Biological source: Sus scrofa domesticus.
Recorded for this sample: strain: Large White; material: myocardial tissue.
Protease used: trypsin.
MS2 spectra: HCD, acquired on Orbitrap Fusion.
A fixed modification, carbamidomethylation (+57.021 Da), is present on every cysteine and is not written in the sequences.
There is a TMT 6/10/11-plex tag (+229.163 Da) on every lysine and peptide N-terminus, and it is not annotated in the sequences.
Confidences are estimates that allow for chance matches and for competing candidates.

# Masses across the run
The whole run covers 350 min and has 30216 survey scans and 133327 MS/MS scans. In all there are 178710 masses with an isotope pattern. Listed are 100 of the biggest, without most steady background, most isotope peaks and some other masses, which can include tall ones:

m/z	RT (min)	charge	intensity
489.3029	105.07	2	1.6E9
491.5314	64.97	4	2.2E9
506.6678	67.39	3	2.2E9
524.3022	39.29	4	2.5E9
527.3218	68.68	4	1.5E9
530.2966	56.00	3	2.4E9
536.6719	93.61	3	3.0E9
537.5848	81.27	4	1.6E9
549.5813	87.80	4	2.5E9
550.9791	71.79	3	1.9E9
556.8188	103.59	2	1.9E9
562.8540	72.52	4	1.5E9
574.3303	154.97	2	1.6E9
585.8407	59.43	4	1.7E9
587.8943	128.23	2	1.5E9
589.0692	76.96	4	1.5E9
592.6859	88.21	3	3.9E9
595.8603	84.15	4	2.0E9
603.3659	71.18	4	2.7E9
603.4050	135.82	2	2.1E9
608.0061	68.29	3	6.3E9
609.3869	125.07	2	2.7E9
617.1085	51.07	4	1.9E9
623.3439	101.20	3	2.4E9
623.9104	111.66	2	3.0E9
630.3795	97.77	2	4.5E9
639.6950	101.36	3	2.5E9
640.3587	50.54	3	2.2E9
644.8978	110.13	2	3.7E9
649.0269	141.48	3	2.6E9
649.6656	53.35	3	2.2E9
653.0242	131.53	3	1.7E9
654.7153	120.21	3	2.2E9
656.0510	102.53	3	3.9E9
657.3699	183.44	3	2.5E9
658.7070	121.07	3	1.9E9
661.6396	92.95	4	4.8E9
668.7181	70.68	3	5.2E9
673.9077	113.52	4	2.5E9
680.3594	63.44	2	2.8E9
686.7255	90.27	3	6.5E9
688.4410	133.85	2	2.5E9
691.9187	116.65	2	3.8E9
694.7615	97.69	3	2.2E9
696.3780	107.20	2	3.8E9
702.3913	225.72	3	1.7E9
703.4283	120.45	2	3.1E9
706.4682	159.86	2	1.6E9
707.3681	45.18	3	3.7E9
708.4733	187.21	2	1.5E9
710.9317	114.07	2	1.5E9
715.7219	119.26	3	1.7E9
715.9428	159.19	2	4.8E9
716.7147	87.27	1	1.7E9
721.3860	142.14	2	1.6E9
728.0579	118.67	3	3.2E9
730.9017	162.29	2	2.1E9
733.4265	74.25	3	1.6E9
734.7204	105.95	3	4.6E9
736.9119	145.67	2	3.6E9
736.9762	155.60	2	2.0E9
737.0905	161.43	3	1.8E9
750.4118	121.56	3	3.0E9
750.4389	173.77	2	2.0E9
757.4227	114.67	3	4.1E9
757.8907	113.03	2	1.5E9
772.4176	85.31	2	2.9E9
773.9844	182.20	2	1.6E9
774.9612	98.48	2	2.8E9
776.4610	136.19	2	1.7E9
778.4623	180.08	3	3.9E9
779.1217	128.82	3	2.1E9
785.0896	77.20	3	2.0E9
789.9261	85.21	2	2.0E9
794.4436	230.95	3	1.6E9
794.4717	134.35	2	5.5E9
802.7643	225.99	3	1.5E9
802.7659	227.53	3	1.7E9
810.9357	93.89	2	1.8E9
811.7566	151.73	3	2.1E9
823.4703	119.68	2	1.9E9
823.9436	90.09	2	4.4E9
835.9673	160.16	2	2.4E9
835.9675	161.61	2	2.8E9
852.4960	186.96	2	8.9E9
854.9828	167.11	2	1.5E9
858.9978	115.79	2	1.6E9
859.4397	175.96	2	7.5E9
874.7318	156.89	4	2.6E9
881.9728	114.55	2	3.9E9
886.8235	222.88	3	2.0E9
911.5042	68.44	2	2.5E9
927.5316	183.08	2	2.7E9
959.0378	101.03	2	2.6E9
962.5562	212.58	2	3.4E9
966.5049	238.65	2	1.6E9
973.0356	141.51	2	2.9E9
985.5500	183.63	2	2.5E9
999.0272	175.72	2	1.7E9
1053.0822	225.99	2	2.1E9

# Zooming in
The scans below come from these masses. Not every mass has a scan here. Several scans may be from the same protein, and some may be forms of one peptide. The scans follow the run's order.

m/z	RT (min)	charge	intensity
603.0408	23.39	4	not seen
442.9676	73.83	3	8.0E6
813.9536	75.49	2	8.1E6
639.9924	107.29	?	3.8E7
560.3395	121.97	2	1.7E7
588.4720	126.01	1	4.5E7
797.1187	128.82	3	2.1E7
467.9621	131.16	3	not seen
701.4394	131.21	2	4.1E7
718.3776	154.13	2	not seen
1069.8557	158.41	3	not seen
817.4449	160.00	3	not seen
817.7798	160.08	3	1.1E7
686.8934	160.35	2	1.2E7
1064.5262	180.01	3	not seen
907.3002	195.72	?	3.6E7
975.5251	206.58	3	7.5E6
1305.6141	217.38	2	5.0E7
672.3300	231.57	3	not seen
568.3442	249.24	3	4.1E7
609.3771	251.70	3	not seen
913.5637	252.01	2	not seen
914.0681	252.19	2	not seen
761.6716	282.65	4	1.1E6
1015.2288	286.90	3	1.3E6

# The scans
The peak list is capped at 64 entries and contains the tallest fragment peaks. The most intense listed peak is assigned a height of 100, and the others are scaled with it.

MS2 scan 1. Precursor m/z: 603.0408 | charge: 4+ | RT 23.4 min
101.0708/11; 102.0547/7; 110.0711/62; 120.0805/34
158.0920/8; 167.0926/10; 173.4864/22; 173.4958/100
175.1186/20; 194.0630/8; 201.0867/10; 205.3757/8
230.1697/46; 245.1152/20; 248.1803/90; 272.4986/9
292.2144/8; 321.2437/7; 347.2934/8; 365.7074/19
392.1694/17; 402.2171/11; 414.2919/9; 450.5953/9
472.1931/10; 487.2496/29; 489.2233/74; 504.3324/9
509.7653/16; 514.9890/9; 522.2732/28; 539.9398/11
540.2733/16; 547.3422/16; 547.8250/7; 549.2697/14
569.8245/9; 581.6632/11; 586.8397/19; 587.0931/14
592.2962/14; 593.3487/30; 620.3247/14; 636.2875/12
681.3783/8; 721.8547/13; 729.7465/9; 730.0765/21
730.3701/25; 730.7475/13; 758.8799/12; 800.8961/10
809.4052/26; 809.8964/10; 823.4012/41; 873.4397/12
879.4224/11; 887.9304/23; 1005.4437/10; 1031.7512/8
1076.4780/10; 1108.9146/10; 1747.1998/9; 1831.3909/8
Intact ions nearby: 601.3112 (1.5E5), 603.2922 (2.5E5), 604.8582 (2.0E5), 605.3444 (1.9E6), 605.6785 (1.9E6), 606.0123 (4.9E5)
Sequences that fit:
- RSEQLREESDGEQFPGCR | 90%
Peak labels: imm. Q (101.0708) | imm. E (102.0547) | imm. F (120.0805) | y_1-NH3 (158.0920) | y_1 (175.1186) | cleaved tag (230.1697) | y_4++ (245.1152) | b_4++ (365.7074) | y_3 (392.1694) | y_4-NH3 (472.1931) | b_10+++ (487.2496) | y_4 (489.2233) | b_12+++ (549.2697) | y_5 (636.2875) | b_10-NH3++ (721.8547) | b_10++ (730.3701) | b_11++ (758.8799) | b_12++ (823.4012)

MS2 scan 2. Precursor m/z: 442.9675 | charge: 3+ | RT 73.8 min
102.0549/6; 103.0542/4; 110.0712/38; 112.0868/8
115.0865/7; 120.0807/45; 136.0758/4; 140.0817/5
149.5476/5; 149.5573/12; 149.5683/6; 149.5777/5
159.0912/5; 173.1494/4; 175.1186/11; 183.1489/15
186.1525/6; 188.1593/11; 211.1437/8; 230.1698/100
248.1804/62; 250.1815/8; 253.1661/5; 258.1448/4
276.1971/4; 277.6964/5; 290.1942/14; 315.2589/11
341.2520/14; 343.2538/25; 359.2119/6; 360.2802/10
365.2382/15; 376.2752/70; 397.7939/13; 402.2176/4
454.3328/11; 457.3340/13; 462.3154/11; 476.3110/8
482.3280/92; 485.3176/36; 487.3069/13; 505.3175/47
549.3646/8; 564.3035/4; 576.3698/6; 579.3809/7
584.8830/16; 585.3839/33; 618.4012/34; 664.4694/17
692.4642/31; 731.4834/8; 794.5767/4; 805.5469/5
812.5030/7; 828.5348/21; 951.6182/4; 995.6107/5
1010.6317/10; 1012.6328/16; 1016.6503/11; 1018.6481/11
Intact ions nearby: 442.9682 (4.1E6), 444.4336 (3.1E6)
Sequences that fit:
- LRPLLEK | 99%
Peak labels: imm. E (102.0549) | imm. R-NH3 (112.0868) | cleaved tag (230.1698) | b_2++ (250.1815) | b_3-NH3++ (290.1942) | a_1 (315.2589) | b_1 (343.2538) | y_1 (376.2752) | b_6++ (476.3110) | b_2-NH3 (482.3280) | y_2-H2O (487.3069) | y_2 (505.3175) | b_3-NH3 (579.3809) | y_3 (618.4012) | b_4-NH3 (692.4642) | y_4 (731.4834) | b_5-NH3 (805.5469) | y_5 (828.5348) | b_6 (951.6182)

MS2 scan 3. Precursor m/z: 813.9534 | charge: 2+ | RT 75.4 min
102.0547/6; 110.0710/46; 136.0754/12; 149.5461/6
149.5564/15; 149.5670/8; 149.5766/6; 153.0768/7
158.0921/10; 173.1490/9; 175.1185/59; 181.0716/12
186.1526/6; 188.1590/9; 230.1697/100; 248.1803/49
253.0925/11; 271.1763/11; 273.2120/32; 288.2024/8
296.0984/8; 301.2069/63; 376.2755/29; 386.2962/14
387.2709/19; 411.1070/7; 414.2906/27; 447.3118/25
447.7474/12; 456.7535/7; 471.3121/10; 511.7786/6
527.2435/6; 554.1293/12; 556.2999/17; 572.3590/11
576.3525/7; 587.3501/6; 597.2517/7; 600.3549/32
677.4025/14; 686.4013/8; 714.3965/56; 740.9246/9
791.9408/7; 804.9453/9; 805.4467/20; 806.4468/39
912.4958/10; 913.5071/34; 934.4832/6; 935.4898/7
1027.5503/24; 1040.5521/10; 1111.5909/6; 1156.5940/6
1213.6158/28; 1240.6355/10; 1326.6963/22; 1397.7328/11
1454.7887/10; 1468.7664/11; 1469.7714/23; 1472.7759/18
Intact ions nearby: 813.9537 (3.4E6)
Sequences that fit:
- AYSASLAFAEVLR | 99%
Peak labels: imm. E (102.0547) | imm. Y (136.0754) | y_1-NH3 (158.0921) | y_1 (175.1185) | cleaved tag (230.1697) | y_2-NH3 (271.1763) | a_1 (273.2120) | y_2 (288.2024) | b_1 (301.2069) | y_3 (387.2709) | y_5 (587.3501) | p-H2O++ (804.9453) | y_7 (805.4467) | b_8 (1040.5521) | b_9 (1111.5909) | b_10 (1240.6355) | y_12 (1326.6963)

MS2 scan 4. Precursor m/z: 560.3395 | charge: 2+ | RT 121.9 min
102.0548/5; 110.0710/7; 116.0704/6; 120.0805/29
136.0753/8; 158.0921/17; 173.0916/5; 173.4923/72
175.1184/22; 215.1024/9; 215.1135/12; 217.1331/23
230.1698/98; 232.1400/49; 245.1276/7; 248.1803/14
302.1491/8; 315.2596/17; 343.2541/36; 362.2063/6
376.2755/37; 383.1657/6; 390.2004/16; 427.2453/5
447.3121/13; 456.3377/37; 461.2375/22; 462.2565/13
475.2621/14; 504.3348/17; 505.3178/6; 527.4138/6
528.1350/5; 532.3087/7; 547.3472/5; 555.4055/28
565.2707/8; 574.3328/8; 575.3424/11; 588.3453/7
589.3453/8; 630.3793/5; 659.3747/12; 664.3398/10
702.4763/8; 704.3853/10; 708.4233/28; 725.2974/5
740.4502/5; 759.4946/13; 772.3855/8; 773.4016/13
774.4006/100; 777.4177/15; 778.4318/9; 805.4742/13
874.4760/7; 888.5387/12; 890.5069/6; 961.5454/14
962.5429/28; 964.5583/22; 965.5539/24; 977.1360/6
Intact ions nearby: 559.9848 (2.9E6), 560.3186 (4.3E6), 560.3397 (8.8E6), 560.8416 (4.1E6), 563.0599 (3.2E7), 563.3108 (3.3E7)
Sequences that fit:
- LLVFGEGR | 99%
Peak labels: imm. E (102.0548) | imm. F (120.0805) | y_1-NH3 (158.0921) | y_1 (175.1184) | y_2-NH3 (215.1135) | cleaved tag (230.1698) | y_2 (232.1400) | a_1 (315.2596) | b_1 (343.2541) | b_2 (456.3377) | a_3 (527.4138) | b_3 (555.4055) | y_5 (565.2707) | y_6 (664.3398) | b_4 (702.4763) | b_5 (759.4946) | y_7 (777.4177) | b_6 (888.5387)
Probably co-isolated: CAVVDVPFGGAK (3+), giving y_1 (376.2755) | y_2 (447.3121) | b_2 (461.2375) | y_3 (504.3348) | b_4 (659.3747) | y_5 (708.4233) | b_5 (774.4006) | y_6 (805.4742)

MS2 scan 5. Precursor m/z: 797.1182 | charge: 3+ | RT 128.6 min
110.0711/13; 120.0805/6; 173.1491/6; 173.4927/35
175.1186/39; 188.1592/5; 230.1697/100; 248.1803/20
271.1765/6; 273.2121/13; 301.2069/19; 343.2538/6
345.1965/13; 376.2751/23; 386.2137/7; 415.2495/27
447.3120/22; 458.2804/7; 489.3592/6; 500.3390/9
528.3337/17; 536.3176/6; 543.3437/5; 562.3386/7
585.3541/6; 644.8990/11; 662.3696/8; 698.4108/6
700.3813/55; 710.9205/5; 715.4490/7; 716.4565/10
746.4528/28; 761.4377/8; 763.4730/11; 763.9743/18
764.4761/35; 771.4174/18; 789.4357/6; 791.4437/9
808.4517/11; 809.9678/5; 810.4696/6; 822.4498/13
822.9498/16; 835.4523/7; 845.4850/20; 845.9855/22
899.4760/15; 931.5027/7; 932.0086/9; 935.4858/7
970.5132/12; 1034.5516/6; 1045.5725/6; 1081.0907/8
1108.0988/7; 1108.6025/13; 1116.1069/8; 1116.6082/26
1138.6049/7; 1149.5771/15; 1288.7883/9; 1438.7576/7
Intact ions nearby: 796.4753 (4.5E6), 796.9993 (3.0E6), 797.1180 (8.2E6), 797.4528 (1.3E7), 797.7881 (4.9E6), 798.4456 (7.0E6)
Sequences that fit:
- ANIGDAQAMGQKPITFLR | 99%
Peak labels: imm. F (120.0805) | y_1 (175.1186) | cleaved tag (230.1697) | y_2-NH3 (271.1765) | a_1 (273.2121) | b_1 (301.2069) | b_2 (415.2495) | a_3 (500.3390) | b_3 (528.3337) | y_4 (536.3176) | internal GQK (543.3437) | b_4 (585.3541) | y_9++ (644.8990) | b_5 (700.3813) | y_6 (746.4528) | b_6 (771.4174) | p-NH3+++ (791.4437) | y_12++ (809.9678) | y_12++ isotope (810.4696) | b_12++ (822.4498) | b_12++ isotope (822.9498) | y_13++ (845.4850) | y_13++ isotope (845.9855) | b_7 (899.4760) | y_15++ (931.5027) | y_15++ isotope (932.0086) | b_8 (970.5132) | y_9 (1288.7883)

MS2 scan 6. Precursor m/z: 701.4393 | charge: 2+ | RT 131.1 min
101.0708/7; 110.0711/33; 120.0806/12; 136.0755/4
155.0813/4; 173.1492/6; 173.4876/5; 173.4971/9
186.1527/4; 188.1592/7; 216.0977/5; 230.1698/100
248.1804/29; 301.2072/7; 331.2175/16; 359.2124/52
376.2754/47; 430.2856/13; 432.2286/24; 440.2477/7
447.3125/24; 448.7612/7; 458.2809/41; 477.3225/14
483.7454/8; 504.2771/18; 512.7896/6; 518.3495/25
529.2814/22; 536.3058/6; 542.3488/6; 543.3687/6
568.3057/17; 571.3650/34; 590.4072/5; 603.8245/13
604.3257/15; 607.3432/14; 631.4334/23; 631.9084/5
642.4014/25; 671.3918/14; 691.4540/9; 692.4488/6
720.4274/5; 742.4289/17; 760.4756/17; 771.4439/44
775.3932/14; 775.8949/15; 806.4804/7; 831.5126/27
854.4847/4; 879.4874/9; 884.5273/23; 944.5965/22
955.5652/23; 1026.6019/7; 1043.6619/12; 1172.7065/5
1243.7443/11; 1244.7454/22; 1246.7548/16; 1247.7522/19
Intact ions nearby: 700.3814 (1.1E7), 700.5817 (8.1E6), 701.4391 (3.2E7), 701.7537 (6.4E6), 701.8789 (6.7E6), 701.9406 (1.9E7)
Sequences that fit:
- EVLAELAAK | 99%
Peak labels: cleaved tag (230.1698) | a_1 (331.2175) | b_1 (359.2124) | y_1 (376.2754) | a_2 (430.2856) | y_2 (447.3125) | b_2 (458.2809) | y_3 (518.3495) | a_3 (543.3687) | b_3 (571.3650) | y_4 (631.4334) | b_4 (642.4014) | y_5 (760.4756) | b_5 (771.4439) | y_6 (831.5126) | b_6 (884.5273) | y_7 (944.5965) | b_7 (955.5652) | b_8 (1026.6019) | y_8 (1043.6619)

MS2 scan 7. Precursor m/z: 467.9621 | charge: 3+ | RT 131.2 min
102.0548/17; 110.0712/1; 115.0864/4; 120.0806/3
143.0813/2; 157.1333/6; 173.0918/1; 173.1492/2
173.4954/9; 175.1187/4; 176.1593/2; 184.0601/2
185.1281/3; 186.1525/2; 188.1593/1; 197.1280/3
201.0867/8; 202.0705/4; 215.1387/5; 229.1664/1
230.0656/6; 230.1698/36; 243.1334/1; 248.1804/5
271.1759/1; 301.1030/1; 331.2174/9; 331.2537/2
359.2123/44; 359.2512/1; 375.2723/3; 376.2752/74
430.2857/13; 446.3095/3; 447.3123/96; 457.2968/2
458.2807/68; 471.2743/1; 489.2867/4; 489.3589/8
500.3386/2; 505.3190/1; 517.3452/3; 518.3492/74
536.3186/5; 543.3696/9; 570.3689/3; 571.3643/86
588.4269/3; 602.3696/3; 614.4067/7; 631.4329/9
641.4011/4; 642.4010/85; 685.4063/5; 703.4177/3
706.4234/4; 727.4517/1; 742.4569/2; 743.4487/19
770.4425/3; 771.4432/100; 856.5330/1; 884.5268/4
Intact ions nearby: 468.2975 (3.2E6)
Same neutral mass as scan 6, at another charge and at about the same time. The peaks in common include that scan's b_3, b_4, b_5, b_6, y_1, y_2, y_3 and y_4.
Sequences that fit:
- EVLAELAAK | 99%
Peak labels: imm. E (102.0548) | internal AA-CO (115.0864) | internal AA (143.0813) | internal LA-CO (157.1333) | internal AE-CO (173.0918) | internal LA (185.1281) | internal AE (201.0867) | internal EL-CO (215.1387) | cleaved tag (230.1698) | internal EL (243.1334) | a_1 (331.2174) | b_1 (359.2123) | y_1-NH3 (359.2512) | y_1 (376.2752) | a_2 (430.2857) | y_2 (447.3123) | b_2 (458.2807) | y_3-H2O (500.3386) | y_3 (518.3492) | a_3 (543.3696) | b_3 (571.3643) | y_4-NH3 (614.4067) | y_4 (631.4329) | b_4 (642.4010) | y_5-NH3 (743.4487) | b_5 (771.4432) | a_6 (856.5330) | b_6 (884.5268)

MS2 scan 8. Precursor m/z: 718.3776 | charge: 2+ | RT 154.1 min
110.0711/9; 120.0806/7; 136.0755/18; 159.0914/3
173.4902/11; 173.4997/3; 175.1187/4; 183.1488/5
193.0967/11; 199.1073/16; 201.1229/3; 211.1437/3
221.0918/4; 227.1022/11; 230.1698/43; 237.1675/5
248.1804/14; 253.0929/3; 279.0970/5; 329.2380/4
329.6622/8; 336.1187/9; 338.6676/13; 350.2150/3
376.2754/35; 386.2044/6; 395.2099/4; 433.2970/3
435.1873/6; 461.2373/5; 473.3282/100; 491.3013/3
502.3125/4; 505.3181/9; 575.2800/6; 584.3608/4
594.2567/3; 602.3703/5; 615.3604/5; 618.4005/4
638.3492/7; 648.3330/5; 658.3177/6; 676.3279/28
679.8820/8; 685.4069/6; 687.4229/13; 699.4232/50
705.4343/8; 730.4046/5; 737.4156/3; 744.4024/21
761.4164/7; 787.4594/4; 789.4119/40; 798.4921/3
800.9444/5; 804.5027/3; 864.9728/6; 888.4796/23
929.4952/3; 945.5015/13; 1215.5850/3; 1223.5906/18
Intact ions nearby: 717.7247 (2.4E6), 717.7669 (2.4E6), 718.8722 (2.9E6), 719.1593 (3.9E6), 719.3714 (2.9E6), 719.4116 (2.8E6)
Sequences that fit:
- GVTQDSIEEAR isolated at M+2 | 30%
- EMGTLDVGIDR isolated at M+1 | 10%
- other | 60%
The evidence is split between these peptides.
Peak labels for the first candidate: y_1 (175.1187) | cleaved tag (230.1698) | b_4 (615.3604) | b_5 (730.4046)

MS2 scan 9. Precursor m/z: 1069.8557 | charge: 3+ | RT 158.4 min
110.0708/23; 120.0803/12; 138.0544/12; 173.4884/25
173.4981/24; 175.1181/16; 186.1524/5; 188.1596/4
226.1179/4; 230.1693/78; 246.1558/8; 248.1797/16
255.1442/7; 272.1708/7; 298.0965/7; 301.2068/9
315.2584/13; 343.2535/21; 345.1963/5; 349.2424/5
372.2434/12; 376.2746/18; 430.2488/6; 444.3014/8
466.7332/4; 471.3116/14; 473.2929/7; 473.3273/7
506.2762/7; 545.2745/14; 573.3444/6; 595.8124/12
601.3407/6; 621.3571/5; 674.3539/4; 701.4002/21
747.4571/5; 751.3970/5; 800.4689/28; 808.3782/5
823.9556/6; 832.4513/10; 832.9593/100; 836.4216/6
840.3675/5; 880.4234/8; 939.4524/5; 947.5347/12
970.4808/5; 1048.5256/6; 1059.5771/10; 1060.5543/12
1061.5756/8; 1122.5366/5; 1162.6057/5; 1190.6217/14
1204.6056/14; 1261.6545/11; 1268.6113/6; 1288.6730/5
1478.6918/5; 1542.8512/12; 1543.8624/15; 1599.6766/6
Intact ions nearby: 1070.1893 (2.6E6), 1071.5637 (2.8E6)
Sequences that fit:
- LTEQVFNEAPGIHCNPVQGAM[+15.9949]YSFPR | 99%
Peak labels: imm. H (110.0708) | imm. F (120.0803) | y_1 (175.1181) | internal APG (226.1179) | cleaved tag (230.1693) | y_2-NH3 (255.1442) | y_2 (272.1708) | a_1 (315.2584) | b_1 (343.2535) | b_2 (444.3014) | y_4 (506.2762) | b_3 (573.3444) | b_4 (701.4002) | b_5 (800.4689) | y_14-CH4SO++ (808.3782) | y_14++ (840.3675) | y_8-CH4SO (880.4234) | b_6 (947.5347) | b_15++ (970.4808) | p-CH4SO+++ (1048.5256) | b_7 (1061.5756) | b_8 (1190.6217) | y_11-CH4SO (1204.6056) | b_9 (1261.6545) | y_11 (1268.6113)

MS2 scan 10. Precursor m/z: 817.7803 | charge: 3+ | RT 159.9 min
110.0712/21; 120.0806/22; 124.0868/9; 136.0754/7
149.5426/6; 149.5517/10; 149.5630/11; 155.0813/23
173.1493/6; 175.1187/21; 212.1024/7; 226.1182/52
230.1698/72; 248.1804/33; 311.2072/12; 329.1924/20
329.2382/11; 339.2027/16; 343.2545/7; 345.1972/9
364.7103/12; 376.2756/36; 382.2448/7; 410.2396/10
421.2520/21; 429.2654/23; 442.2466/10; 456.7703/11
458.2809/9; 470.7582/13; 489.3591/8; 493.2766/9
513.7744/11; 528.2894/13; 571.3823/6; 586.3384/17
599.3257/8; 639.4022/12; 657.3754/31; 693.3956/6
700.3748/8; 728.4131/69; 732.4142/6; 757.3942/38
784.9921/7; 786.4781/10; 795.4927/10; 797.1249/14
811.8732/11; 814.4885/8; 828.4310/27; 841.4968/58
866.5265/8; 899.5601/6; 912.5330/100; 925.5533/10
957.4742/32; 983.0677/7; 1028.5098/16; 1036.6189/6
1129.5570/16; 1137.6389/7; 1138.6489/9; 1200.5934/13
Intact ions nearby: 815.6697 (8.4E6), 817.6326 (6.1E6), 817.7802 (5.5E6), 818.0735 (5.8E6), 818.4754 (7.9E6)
Sequences that fit:
- DLQAALAPGALATAEAGTAAQGPR isolated at M+1 | 99%
Peak labels: internal PG (155.0813) | y_1 (175.1187) | internal APG (226.1182) | cleaved tag (230.1698) | y_3 (329.1924) | internal LAPG (339.2027) | b_1 (345.1972) | internal PGALA (410.2396) | b_2 (458.2809) | y_5 (528.2894) | b_3 (586.3384) | y_6 (599.3257) | b_4 (657.3754) | y_7 (700.3748) | b_5 (728.4131) | y_8 (757.3942) | y_9 (828.4310) | b_6 (841.4968) | b_7 (912.5330) | y_10 (957.4742) | y_11 (1028.5098) | y_12 (1129.5570) | b_10 (1137.6389) | b_10 isotope (1138.6489) | y_13 (1200.5934)

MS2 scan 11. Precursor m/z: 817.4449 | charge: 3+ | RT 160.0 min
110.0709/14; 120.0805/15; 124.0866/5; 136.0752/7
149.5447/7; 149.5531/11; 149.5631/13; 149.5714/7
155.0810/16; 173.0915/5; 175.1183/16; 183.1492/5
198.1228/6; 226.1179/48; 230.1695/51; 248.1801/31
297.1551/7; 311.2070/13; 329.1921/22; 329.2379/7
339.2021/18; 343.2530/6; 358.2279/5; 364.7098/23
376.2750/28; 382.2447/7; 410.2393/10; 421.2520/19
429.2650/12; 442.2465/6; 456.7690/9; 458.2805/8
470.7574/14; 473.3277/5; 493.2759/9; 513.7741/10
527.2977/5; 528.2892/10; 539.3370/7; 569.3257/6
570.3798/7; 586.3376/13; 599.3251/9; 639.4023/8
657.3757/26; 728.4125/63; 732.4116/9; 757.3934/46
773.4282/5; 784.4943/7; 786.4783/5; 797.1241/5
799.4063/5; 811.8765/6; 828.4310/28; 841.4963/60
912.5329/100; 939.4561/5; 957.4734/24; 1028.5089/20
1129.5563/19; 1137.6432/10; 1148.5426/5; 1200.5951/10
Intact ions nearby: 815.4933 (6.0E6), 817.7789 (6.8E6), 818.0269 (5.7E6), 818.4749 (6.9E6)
Sequences that fit:
- DLQAALAPGALATAEAGTAAQGPR | 98%
Peak labels: internal PG (155.0810) | internal AT (173.0915) | y_1 (175.1183) | internal APG (226.1179) | cleaved tag (230.1695) | internal APGA (297.1551) | y_3 (329.1921) | internal LAPG (339.2021) | internal PGALA (410.2393) | b_2 (458.2805) | y_5 (528.2892) | b_3 (586.3376) | y_6 (599.3251) | b_4 (657.3757) | b_5 (728.4125) | y_8 (757.3934) | y_9 (828.4310) | b_6 (841.4963) | b_7 (912.5329) | y_10-H2O (939.4561) | y_10 (957.4734) | y_11 (1028.5089) | y_12 (1129.5563) | b_10 (1137.6432) | y_13 (1200.5951)

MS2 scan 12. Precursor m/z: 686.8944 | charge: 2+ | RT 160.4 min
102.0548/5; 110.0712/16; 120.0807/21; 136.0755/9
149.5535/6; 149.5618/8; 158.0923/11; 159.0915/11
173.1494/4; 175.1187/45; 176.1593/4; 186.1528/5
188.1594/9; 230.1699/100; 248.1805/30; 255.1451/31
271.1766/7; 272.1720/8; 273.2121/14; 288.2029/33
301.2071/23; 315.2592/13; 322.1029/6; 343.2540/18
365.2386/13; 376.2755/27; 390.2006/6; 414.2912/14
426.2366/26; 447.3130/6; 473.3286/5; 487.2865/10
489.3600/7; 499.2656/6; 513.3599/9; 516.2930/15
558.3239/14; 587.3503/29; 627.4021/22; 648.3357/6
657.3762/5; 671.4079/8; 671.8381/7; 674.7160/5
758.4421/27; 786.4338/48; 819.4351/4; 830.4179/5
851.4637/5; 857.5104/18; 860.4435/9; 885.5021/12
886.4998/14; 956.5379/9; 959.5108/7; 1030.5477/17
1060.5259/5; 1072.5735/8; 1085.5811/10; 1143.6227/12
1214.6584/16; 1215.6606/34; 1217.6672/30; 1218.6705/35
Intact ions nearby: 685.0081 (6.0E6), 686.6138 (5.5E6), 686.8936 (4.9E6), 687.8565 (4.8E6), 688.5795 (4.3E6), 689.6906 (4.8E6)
Sequences that fit:
- AWALDVAELR | 99%
Peak labels: imm. E (102.0548) | y_1-NH3 (158.0923) | imm. W (159.0915) | y_1 (175.1187) | cleaved tag (230.1699) | y_2-NH3 (271.1766) | a_1 (273.2121) | y_2 (288.2029) | b_1 (301.2071) | b_2 (487.2865) | b_3 (558.3239) | y_5 (587.3503) | b_4 (671.4079) | a_5 (758.4421) | b_5 (786.4338) | a_6 (857.5104) | b_6 (885.5021) | y_8 (886.4998) | b_7 (956.5379) | y_9 (1072.5735) | b_8 (1085.5811)

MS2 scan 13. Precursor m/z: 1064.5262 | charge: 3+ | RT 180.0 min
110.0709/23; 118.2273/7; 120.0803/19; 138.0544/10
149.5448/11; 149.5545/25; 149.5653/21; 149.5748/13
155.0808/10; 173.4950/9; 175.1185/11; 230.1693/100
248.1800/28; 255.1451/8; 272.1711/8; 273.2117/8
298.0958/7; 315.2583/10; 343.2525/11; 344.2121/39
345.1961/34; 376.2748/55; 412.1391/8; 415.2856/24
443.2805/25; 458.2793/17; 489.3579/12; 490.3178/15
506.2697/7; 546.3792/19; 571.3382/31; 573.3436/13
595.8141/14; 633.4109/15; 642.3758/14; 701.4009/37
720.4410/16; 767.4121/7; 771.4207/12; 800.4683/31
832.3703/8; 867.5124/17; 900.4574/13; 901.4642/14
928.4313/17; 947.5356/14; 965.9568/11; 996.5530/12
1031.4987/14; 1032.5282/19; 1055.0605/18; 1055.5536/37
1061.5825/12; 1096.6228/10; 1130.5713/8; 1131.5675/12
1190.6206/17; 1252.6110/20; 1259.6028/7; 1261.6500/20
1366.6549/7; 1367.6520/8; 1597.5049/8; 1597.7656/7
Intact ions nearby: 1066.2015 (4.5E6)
Against scan 9, the neutral mass is about 15.99 Da lighter. Recurring here: scan 9's b_5, b_6, b_7, b_8, b_9, y_1, y_2 and y_4. Shifted by that mass, divided by the ion's charge: scan 9's y_11 to 1252.6110, y_14++ to 832.3703.
Sequences that fit:
- LTEQVFNEAPGIHCNPVQGAMYSFPR | 99%
Peak labels: imm. H (110.0709) | imm. F (120.0803) | y_1 (175.1185) | cleaved tag (230.1693) | y_2-NH3 (255.1451) | y_2 (272.1711) | a_1 (315.2583) | b_1 (343.2525) | internal HCN (412.1391) | y_4 (506.2697) | b_3 (573.3436) | b_4 (701.4009) | b_5 (800.4683) | y_14++ (832.3703) | y_8 (928.4313) | b_6 (947.5356) | y_17++ (965.9568) | b_7 (1061.5825) | b_8 (1190.6206) | y_11 (1252.6110) | b_9 (1261.6500) | y_12 (1366.6549) | y_12 isotope (1367.6520)
Probably co-isolated: NVQAEEMVEFSSGLK (2+), giving y_1 (376.2748) | b_2 (443.2805) | y_2 (489.3579) | y_3 (546.3792) | b_3 (571.3382) | y_4 (633.4109) | b_4 (642.3758) | y_5 (720.4410) | b_5 (771.4207) | y_6 (867.5124) | b_6 (900.4574) | y_7 (996.5530) | b_7 (1031.4987) | b_8 (1130.5713) | b_9 (1259.6028)

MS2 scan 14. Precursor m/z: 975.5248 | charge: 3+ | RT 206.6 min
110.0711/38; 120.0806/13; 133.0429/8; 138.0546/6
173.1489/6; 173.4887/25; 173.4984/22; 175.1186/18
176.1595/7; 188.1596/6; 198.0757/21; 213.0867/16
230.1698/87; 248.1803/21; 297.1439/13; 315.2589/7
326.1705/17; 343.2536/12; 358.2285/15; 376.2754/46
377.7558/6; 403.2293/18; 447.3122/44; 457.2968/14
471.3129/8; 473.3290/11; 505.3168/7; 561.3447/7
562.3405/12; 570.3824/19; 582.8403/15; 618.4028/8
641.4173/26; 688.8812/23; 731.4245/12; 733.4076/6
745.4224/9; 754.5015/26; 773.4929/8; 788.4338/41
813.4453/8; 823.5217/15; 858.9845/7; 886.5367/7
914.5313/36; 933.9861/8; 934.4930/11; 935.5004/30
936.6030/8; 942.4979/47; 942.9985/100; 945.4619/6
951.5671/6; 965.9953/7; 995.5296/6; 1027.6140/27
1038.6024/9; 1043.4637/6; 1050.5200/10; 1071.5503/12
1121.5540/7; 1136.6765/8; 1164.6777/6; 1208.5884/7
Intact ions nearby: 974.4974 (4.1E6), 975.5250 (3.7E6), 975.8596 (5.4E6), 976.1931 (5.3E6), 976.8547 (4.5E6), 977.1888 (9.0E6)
Sequences that fit:
- QVLALCIHPDLLNSADFPEDAK | 99%
Peak labels: imm. H (110.0711) | imm. F (120.0806) | imm. C(cam) (133.0429) | internal PD (213.0867) | cleaved tag (230.1698) | internal PDL (326.1705) | b_1 (358.2285) | y_1 (376.2754) | y_2 (447.3122) | b_2 (457.2968) | y_3 (562.3405) | b_3 (570.3824) | b_8++ (582.8403) | b_4 (641.4173) | b_10++ (688.8812) | b_11++ (745.4224) | b_5 (754.5015) | y_5 (788.4338) | b_13++ (858.9845) | a_6 (886.5367) | b_6 (914.5313) | y_6 (935.5004) | b_16++ (995.5296) | b_7 (1027.6140) | y_7 (1050.5200) | a_8 (1136.6765) | b_8 (1164.6777) | y_9 (1208.5884)

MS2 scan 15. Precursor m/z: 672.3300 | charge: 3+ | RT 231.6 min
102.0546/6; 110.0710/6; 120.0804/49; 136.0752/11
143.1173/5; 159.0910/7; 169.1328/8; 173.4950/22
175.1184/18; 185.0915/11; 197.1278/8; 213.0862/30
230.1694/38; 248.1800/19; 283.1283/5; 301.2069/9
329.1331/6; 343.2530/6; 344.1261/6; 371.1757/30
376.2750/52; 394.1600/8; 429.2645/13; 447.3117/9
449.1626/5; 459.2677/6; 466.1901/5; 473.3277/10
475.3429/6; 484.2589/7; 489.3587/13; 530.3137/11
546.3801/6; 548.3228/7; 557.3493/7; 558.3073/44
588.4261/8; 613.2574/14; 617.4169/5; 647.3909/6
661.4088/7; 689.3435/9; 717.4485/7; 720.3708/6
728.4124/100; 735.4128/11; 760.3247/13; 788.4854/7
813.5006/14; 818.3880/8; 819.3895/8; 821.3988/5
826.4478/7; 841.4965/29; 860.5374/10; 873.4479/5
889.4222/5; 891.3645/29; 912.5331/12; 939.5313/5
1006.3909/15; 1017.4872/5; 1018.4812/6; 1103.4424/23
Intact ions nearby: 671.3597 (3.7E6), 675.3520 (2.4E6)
Sequences that fit:
- AQELGLAPDMFFCMR | 99%
Peak labels: imm. E (102.0546) | imm. F (120.0804) | y_1 (175.1184) | internal PD-CO (185.0915) | internal PD (213.0862) | cleaved tag (230.1694) | b_1 (301.2069) | internal PDM (344.1261) | b_2 (429.2645) | y_3-NH3 (449.1626) | y_3 (466.1901) | a_3 (530.3137) | b_3 (558.3073) | y_4 (613.2574) | b_5 (728.4124) | y_5 (760.3247) | a_6 (813.5006) | b_6 (841.4965) | y_6 (891.3645) | b_7 (912.5331) | y_7 (1006.3909) | y_8 (1103.4424)

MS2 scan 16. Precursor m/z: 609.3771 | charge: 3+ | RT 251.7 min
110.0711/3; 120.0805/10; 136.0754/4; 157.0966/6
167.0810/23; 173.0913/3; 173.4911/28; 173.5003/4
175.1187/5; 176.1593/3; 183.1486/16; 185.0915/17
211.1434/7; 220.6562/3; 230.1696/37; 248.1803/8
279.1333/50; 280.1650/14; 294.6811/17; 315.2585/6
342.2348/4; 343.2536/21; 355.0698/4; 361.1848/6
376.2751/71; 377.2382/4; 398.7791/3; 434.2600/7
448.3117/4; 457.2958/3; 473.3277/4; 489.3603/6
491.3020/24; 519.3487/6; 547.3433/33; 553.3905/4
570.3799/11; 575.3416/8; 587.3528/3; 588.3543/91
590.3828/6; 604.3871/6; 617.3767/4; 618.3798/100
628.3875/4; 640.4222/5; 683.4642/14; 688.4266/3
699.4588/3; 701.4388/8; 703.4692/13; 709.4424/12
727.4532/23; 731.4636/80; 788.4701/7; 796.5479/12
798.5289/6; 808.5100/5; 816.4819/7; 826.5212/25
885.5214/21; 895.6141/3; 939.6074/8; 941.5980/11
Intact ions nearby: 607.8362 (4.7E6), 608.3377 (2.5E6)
Sequences that fit:
- FGLAIPIPSLPDK | 99%
Peak labels: imm. F (120.0805) | internal PS-CO (157.0966) | internal PS-H2O (167.0810) | internal IP-CO (183.1486) | internal PS (185.0915) | internal IP (211.1434) | cleaved tag (230.1696) | y_3++ (294.6811) | y_1 (376.2751) | b_1 (377.2382) | b_2 (434.2600) | y_2 (491.3020) | a_3 (519.3487) | b_3 (547.3433) | y_3 (588.3543) | a_4 (590.3828) | b_4 (618.3798) | y_11-NH3++ (688.4266) | y_4 (701.4388) | a_5 (703.4692) | b_5 (731.4636) | y_5 (788.4701) | y_6 (885.5214) | b_7 (941.5980)

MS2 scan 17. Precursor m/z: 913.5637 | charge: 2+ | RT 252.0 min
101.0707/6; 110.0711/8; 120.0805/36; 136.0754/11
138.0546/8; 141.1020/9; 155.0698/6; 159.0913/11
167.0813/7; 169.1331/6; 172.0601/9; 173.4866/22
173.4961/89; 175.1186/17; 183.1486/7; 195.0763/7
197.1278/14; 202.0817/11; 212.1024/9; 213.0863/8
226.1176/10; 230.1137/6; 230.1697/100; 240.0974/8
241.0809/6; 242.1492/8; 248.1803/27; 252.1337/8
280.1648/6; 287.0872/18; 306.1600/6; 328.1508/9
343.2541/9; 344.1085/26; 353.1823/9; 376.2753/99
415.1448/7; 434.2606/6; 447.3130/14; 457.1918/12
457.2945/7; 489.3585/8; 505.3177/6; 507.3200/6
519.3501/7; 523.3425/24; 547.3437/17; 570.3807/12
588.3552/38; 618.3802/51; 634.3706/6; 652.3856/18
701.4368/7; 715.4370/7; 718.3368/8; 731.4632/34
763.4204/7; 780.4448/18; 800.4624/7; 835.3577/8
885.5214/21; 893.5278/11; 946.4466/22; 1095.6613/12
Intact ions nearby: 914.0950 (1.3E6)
Same neutral mass as scan 16, at another charge and at about the same time. Shared peaks include that scan's b_2, b_3, b_4, b_5, y_1, y_3, y_4 and y_6.
Sequences that fit:
- FGLAIPIPSLPDK | 99%
Peak labels: imm. F (120.0805) | cleaved tag (230.1697) | internal GLA (242.1492) | y_1 (376.2753) | b_2 (434.2606) | a_3 (519.3501) | b_3 (547.3437) | y_3 (588.3552) | b_4 (618.3802) | y_4 (701.4368) | b_5 (731.4632) | y_6 (885.5214) | y_8 (1095.6613)

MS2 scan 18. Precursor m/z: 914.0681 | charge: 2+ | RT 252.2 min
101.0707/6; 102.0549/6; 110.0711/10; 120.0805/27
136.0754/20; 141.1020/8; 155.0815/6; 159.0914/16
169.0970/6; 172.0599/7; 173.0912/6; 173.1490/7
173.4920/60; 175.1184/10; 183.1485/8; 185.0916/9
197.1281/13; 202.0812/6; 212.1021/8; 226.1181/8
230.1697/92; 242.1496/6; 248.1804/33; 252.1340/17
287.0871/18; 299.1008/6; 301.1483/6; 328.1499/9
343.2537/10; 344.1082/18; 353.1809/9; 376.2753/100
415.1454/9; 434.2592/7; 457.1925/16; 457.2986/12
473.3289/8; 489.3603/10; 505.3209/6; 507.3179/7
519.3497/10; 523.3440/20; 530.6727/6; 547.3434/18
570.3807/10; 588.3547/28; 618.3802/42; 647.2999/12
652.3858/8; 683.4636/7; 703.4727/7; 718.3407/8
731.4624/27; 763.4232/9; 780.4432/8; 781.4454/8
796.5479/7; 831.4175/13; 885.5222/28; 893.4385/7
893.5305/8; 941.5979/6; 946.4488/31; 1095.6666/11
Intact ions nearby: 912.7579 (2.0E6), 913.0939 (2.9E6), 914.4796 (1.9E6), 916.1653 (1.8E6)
Sequences that fit:
- FGLAIPIPSLPDK isolated at M+1 | 99%
Peak labels: imm. F (120.0805) | cleaved tag (230.1697) | internal GLA (242.1496) | y_1 (376.2753) | b_2 (434.2592) | a_3 (519.3497) | b_3 (547.3434) | y_3 (588.3547) | b_4 (618.3802) | a_5 (703.4727) | b_5 (731.4624) | y_6 (885.5222) | b_7 (941.5979) | y_8 (1095.6666)

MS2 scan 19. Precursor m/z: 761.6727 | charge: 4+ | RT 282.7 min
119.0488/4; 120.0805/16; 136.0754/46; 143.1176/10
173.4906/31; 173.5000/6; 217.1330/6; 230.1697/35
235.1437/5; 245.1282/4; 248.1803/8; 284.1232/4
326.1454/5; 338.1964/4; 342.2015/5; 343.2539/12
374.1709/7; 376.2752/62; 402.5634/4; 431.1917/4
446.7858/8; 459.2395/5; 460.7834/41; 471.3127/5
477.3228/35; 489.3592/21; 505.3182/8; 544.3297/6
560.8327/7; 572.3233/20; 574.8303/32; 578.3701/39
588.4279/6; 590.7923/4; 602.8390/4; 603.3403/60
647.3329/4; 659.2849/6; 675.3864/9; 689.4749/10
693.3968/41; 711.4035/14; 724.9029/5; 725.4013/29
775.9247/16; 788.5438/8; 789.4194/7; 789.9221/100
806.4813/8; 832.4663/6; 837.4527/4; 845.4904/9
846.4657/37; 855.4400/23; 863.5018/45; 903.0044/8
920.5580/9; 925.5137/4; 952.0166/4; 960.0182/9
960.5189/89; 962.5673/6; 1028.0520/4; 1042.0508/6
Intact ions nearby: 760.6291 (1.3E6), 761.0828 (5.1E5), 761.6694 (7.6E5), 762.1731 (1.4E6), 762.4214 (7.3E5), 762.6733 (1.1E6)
Sequences that fit:
- DGGIPADPNNIFLSTGASDAIVTVLK | 90%
Peak labels: imm. F (120.0805) | cleaved tag (230.1697) | y_1 (376.2752) | b_3 (459.2395) | y_2 (489.3592) | a_4 (544.3297) | b_4 (572.3233) | y_3 (588.4279) | y_4 (689.4749) | y_5 (788.5438) | b_7 (855.4400)

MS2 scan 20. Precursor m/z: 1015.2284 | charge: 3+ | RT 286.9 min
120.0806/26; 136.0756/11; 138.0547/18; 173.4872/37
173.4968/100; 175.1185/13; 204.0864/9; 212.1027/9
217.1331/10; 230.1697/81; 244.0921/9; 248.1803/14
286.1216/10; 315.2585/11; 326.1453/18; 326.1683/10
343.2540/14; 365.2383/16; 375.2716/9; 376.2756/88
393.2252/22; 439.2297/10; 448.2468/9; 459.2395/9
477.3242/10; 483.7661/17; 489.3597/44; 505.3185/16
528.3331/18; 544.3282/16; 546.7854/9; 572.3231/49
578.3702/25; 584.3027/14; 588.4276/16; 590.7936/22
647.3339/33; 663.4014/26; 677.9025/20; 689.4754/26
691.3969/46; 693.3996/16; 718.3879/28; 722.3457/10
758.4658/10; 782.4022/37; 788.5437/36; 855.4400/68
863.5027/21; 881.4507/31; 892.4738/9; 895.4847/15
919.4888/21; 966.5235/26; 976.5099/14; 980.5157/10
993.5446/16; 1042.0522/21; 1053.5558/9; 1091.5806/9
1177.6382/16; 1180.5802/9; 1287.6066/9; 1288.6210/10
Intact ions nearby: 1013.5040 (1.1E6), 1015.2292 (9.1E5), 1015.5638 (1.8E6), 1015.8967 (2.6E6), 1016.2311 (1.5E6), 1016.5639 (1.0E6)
The same neutral mass as scan 19, at another charge, but 4 min later. The peaks in common include scan 19's b_3, b_4, b_7, y_1, y_2, y_3, y_4 and y_5.
Sequences that fit:
- DGGIPADPNNIFLSTGASDAIVTVLK | 90%
Peak labels: imm. F (120.0806) | cleaved tag (230.1697) | internal PNN (326.1453) | y_1 (376.2756) | internal PNNI (439.2297) | b_3 (459.2395) | y_2 (489.3597) | a_4 (544.3282) | b_4 (572.3231) | y_3 (588.4276) | y_4 (689.4754) | y_5 (788.5437) | b_7 (855.4400) | b_10 (1180.5802)

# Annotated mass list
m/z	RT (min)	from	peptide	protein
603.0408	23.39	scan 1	RSEQLREESDGEQFPGCR	SPON1
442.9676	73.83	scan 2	LRPLLEK	PPP1R16A
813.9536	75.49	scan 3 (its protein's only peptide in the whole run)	AYSASLAFAEVLR	GTP-binding protein 8 (A0A8D0XE77) (rests on one peptide)
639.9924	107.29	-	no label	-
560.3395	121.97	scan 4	LLVFGEGR	PPP1R16A
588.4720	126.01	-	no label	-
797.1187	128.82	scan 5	ANIGDAQAMGQKPITFLR	PPP1R16A
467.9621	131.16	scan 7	EVLAELAAK	PPP1R16A
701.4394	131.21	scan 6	EVLAELAAK	PPP1R16A
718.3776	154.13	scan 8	GVTQDSIEEAR isolated at M+2 (only a guess)	PPP1R16A, if the peptide is right
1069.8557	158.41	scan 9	LTEQVFNEAPGIHCNPVQGAM[+15.9949]YSFPR	PPP1R16A
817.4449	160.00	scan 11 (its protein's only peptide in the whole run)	DLQAALAPGALATAEAGTAAQGPR	RRAD (rests on one peptide)
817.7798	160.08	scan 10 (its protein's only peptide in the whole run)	DLQAALAPGALATAEAGTAAQGPR isolated at M+1	RRAD (rests on one peptide)
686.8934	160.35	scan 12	AWALDVAELR	PPP1R16A
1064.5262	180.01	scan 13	LTEQVFNEAPGIHCNPVQGAMYSFPR	PPP1R16A
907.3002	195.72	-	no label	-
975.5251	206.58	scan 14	QVLALCIHPDLLNSADFPEDAK	PPP1R16A
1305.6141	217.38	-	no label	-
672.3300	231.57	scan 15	AQELGLAPDMFFCMR	PPP1R16A
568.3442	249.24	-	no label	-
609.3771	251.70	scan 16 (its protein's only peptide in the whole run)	FGLAIPIPSLPDK	Sorting nexin 9 (A0A8D1LQ44) (rests on one peptide)
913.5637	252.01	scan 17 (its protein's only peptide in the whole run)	FGLAIPIPSLPDK	Sorting nexin 9 (A0A8D1LQ44) (rests on one peptide)
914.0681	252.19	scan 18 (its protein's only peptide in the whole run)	FGLAIPIPSLPDK isolated at M+1	Sorting nexin 9 (A0A8D1LQ44) (rests on one peptide)
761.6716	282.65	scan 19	DGGIPADPNNIFLSTGASDAIVTVLK	PPP1R16A
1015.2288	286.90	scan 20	DGGIPADPNNIFLSTGASDAIVTVLK	PPP1R16A

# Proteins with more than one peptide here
- Scans 2, 4, 5, 6, 7, 9, 12, 13, 14, 15, 19 and 20: 9 peptides of Alanine aminotransferase 1 (PPP1R16A, A0A287BMB4). These scans cover residues 627-666, 705-738, 774-783, 942-950, 953-978, 989-1003 and 1038-1044 of its 1057 residues. Scan 8 may belong here too.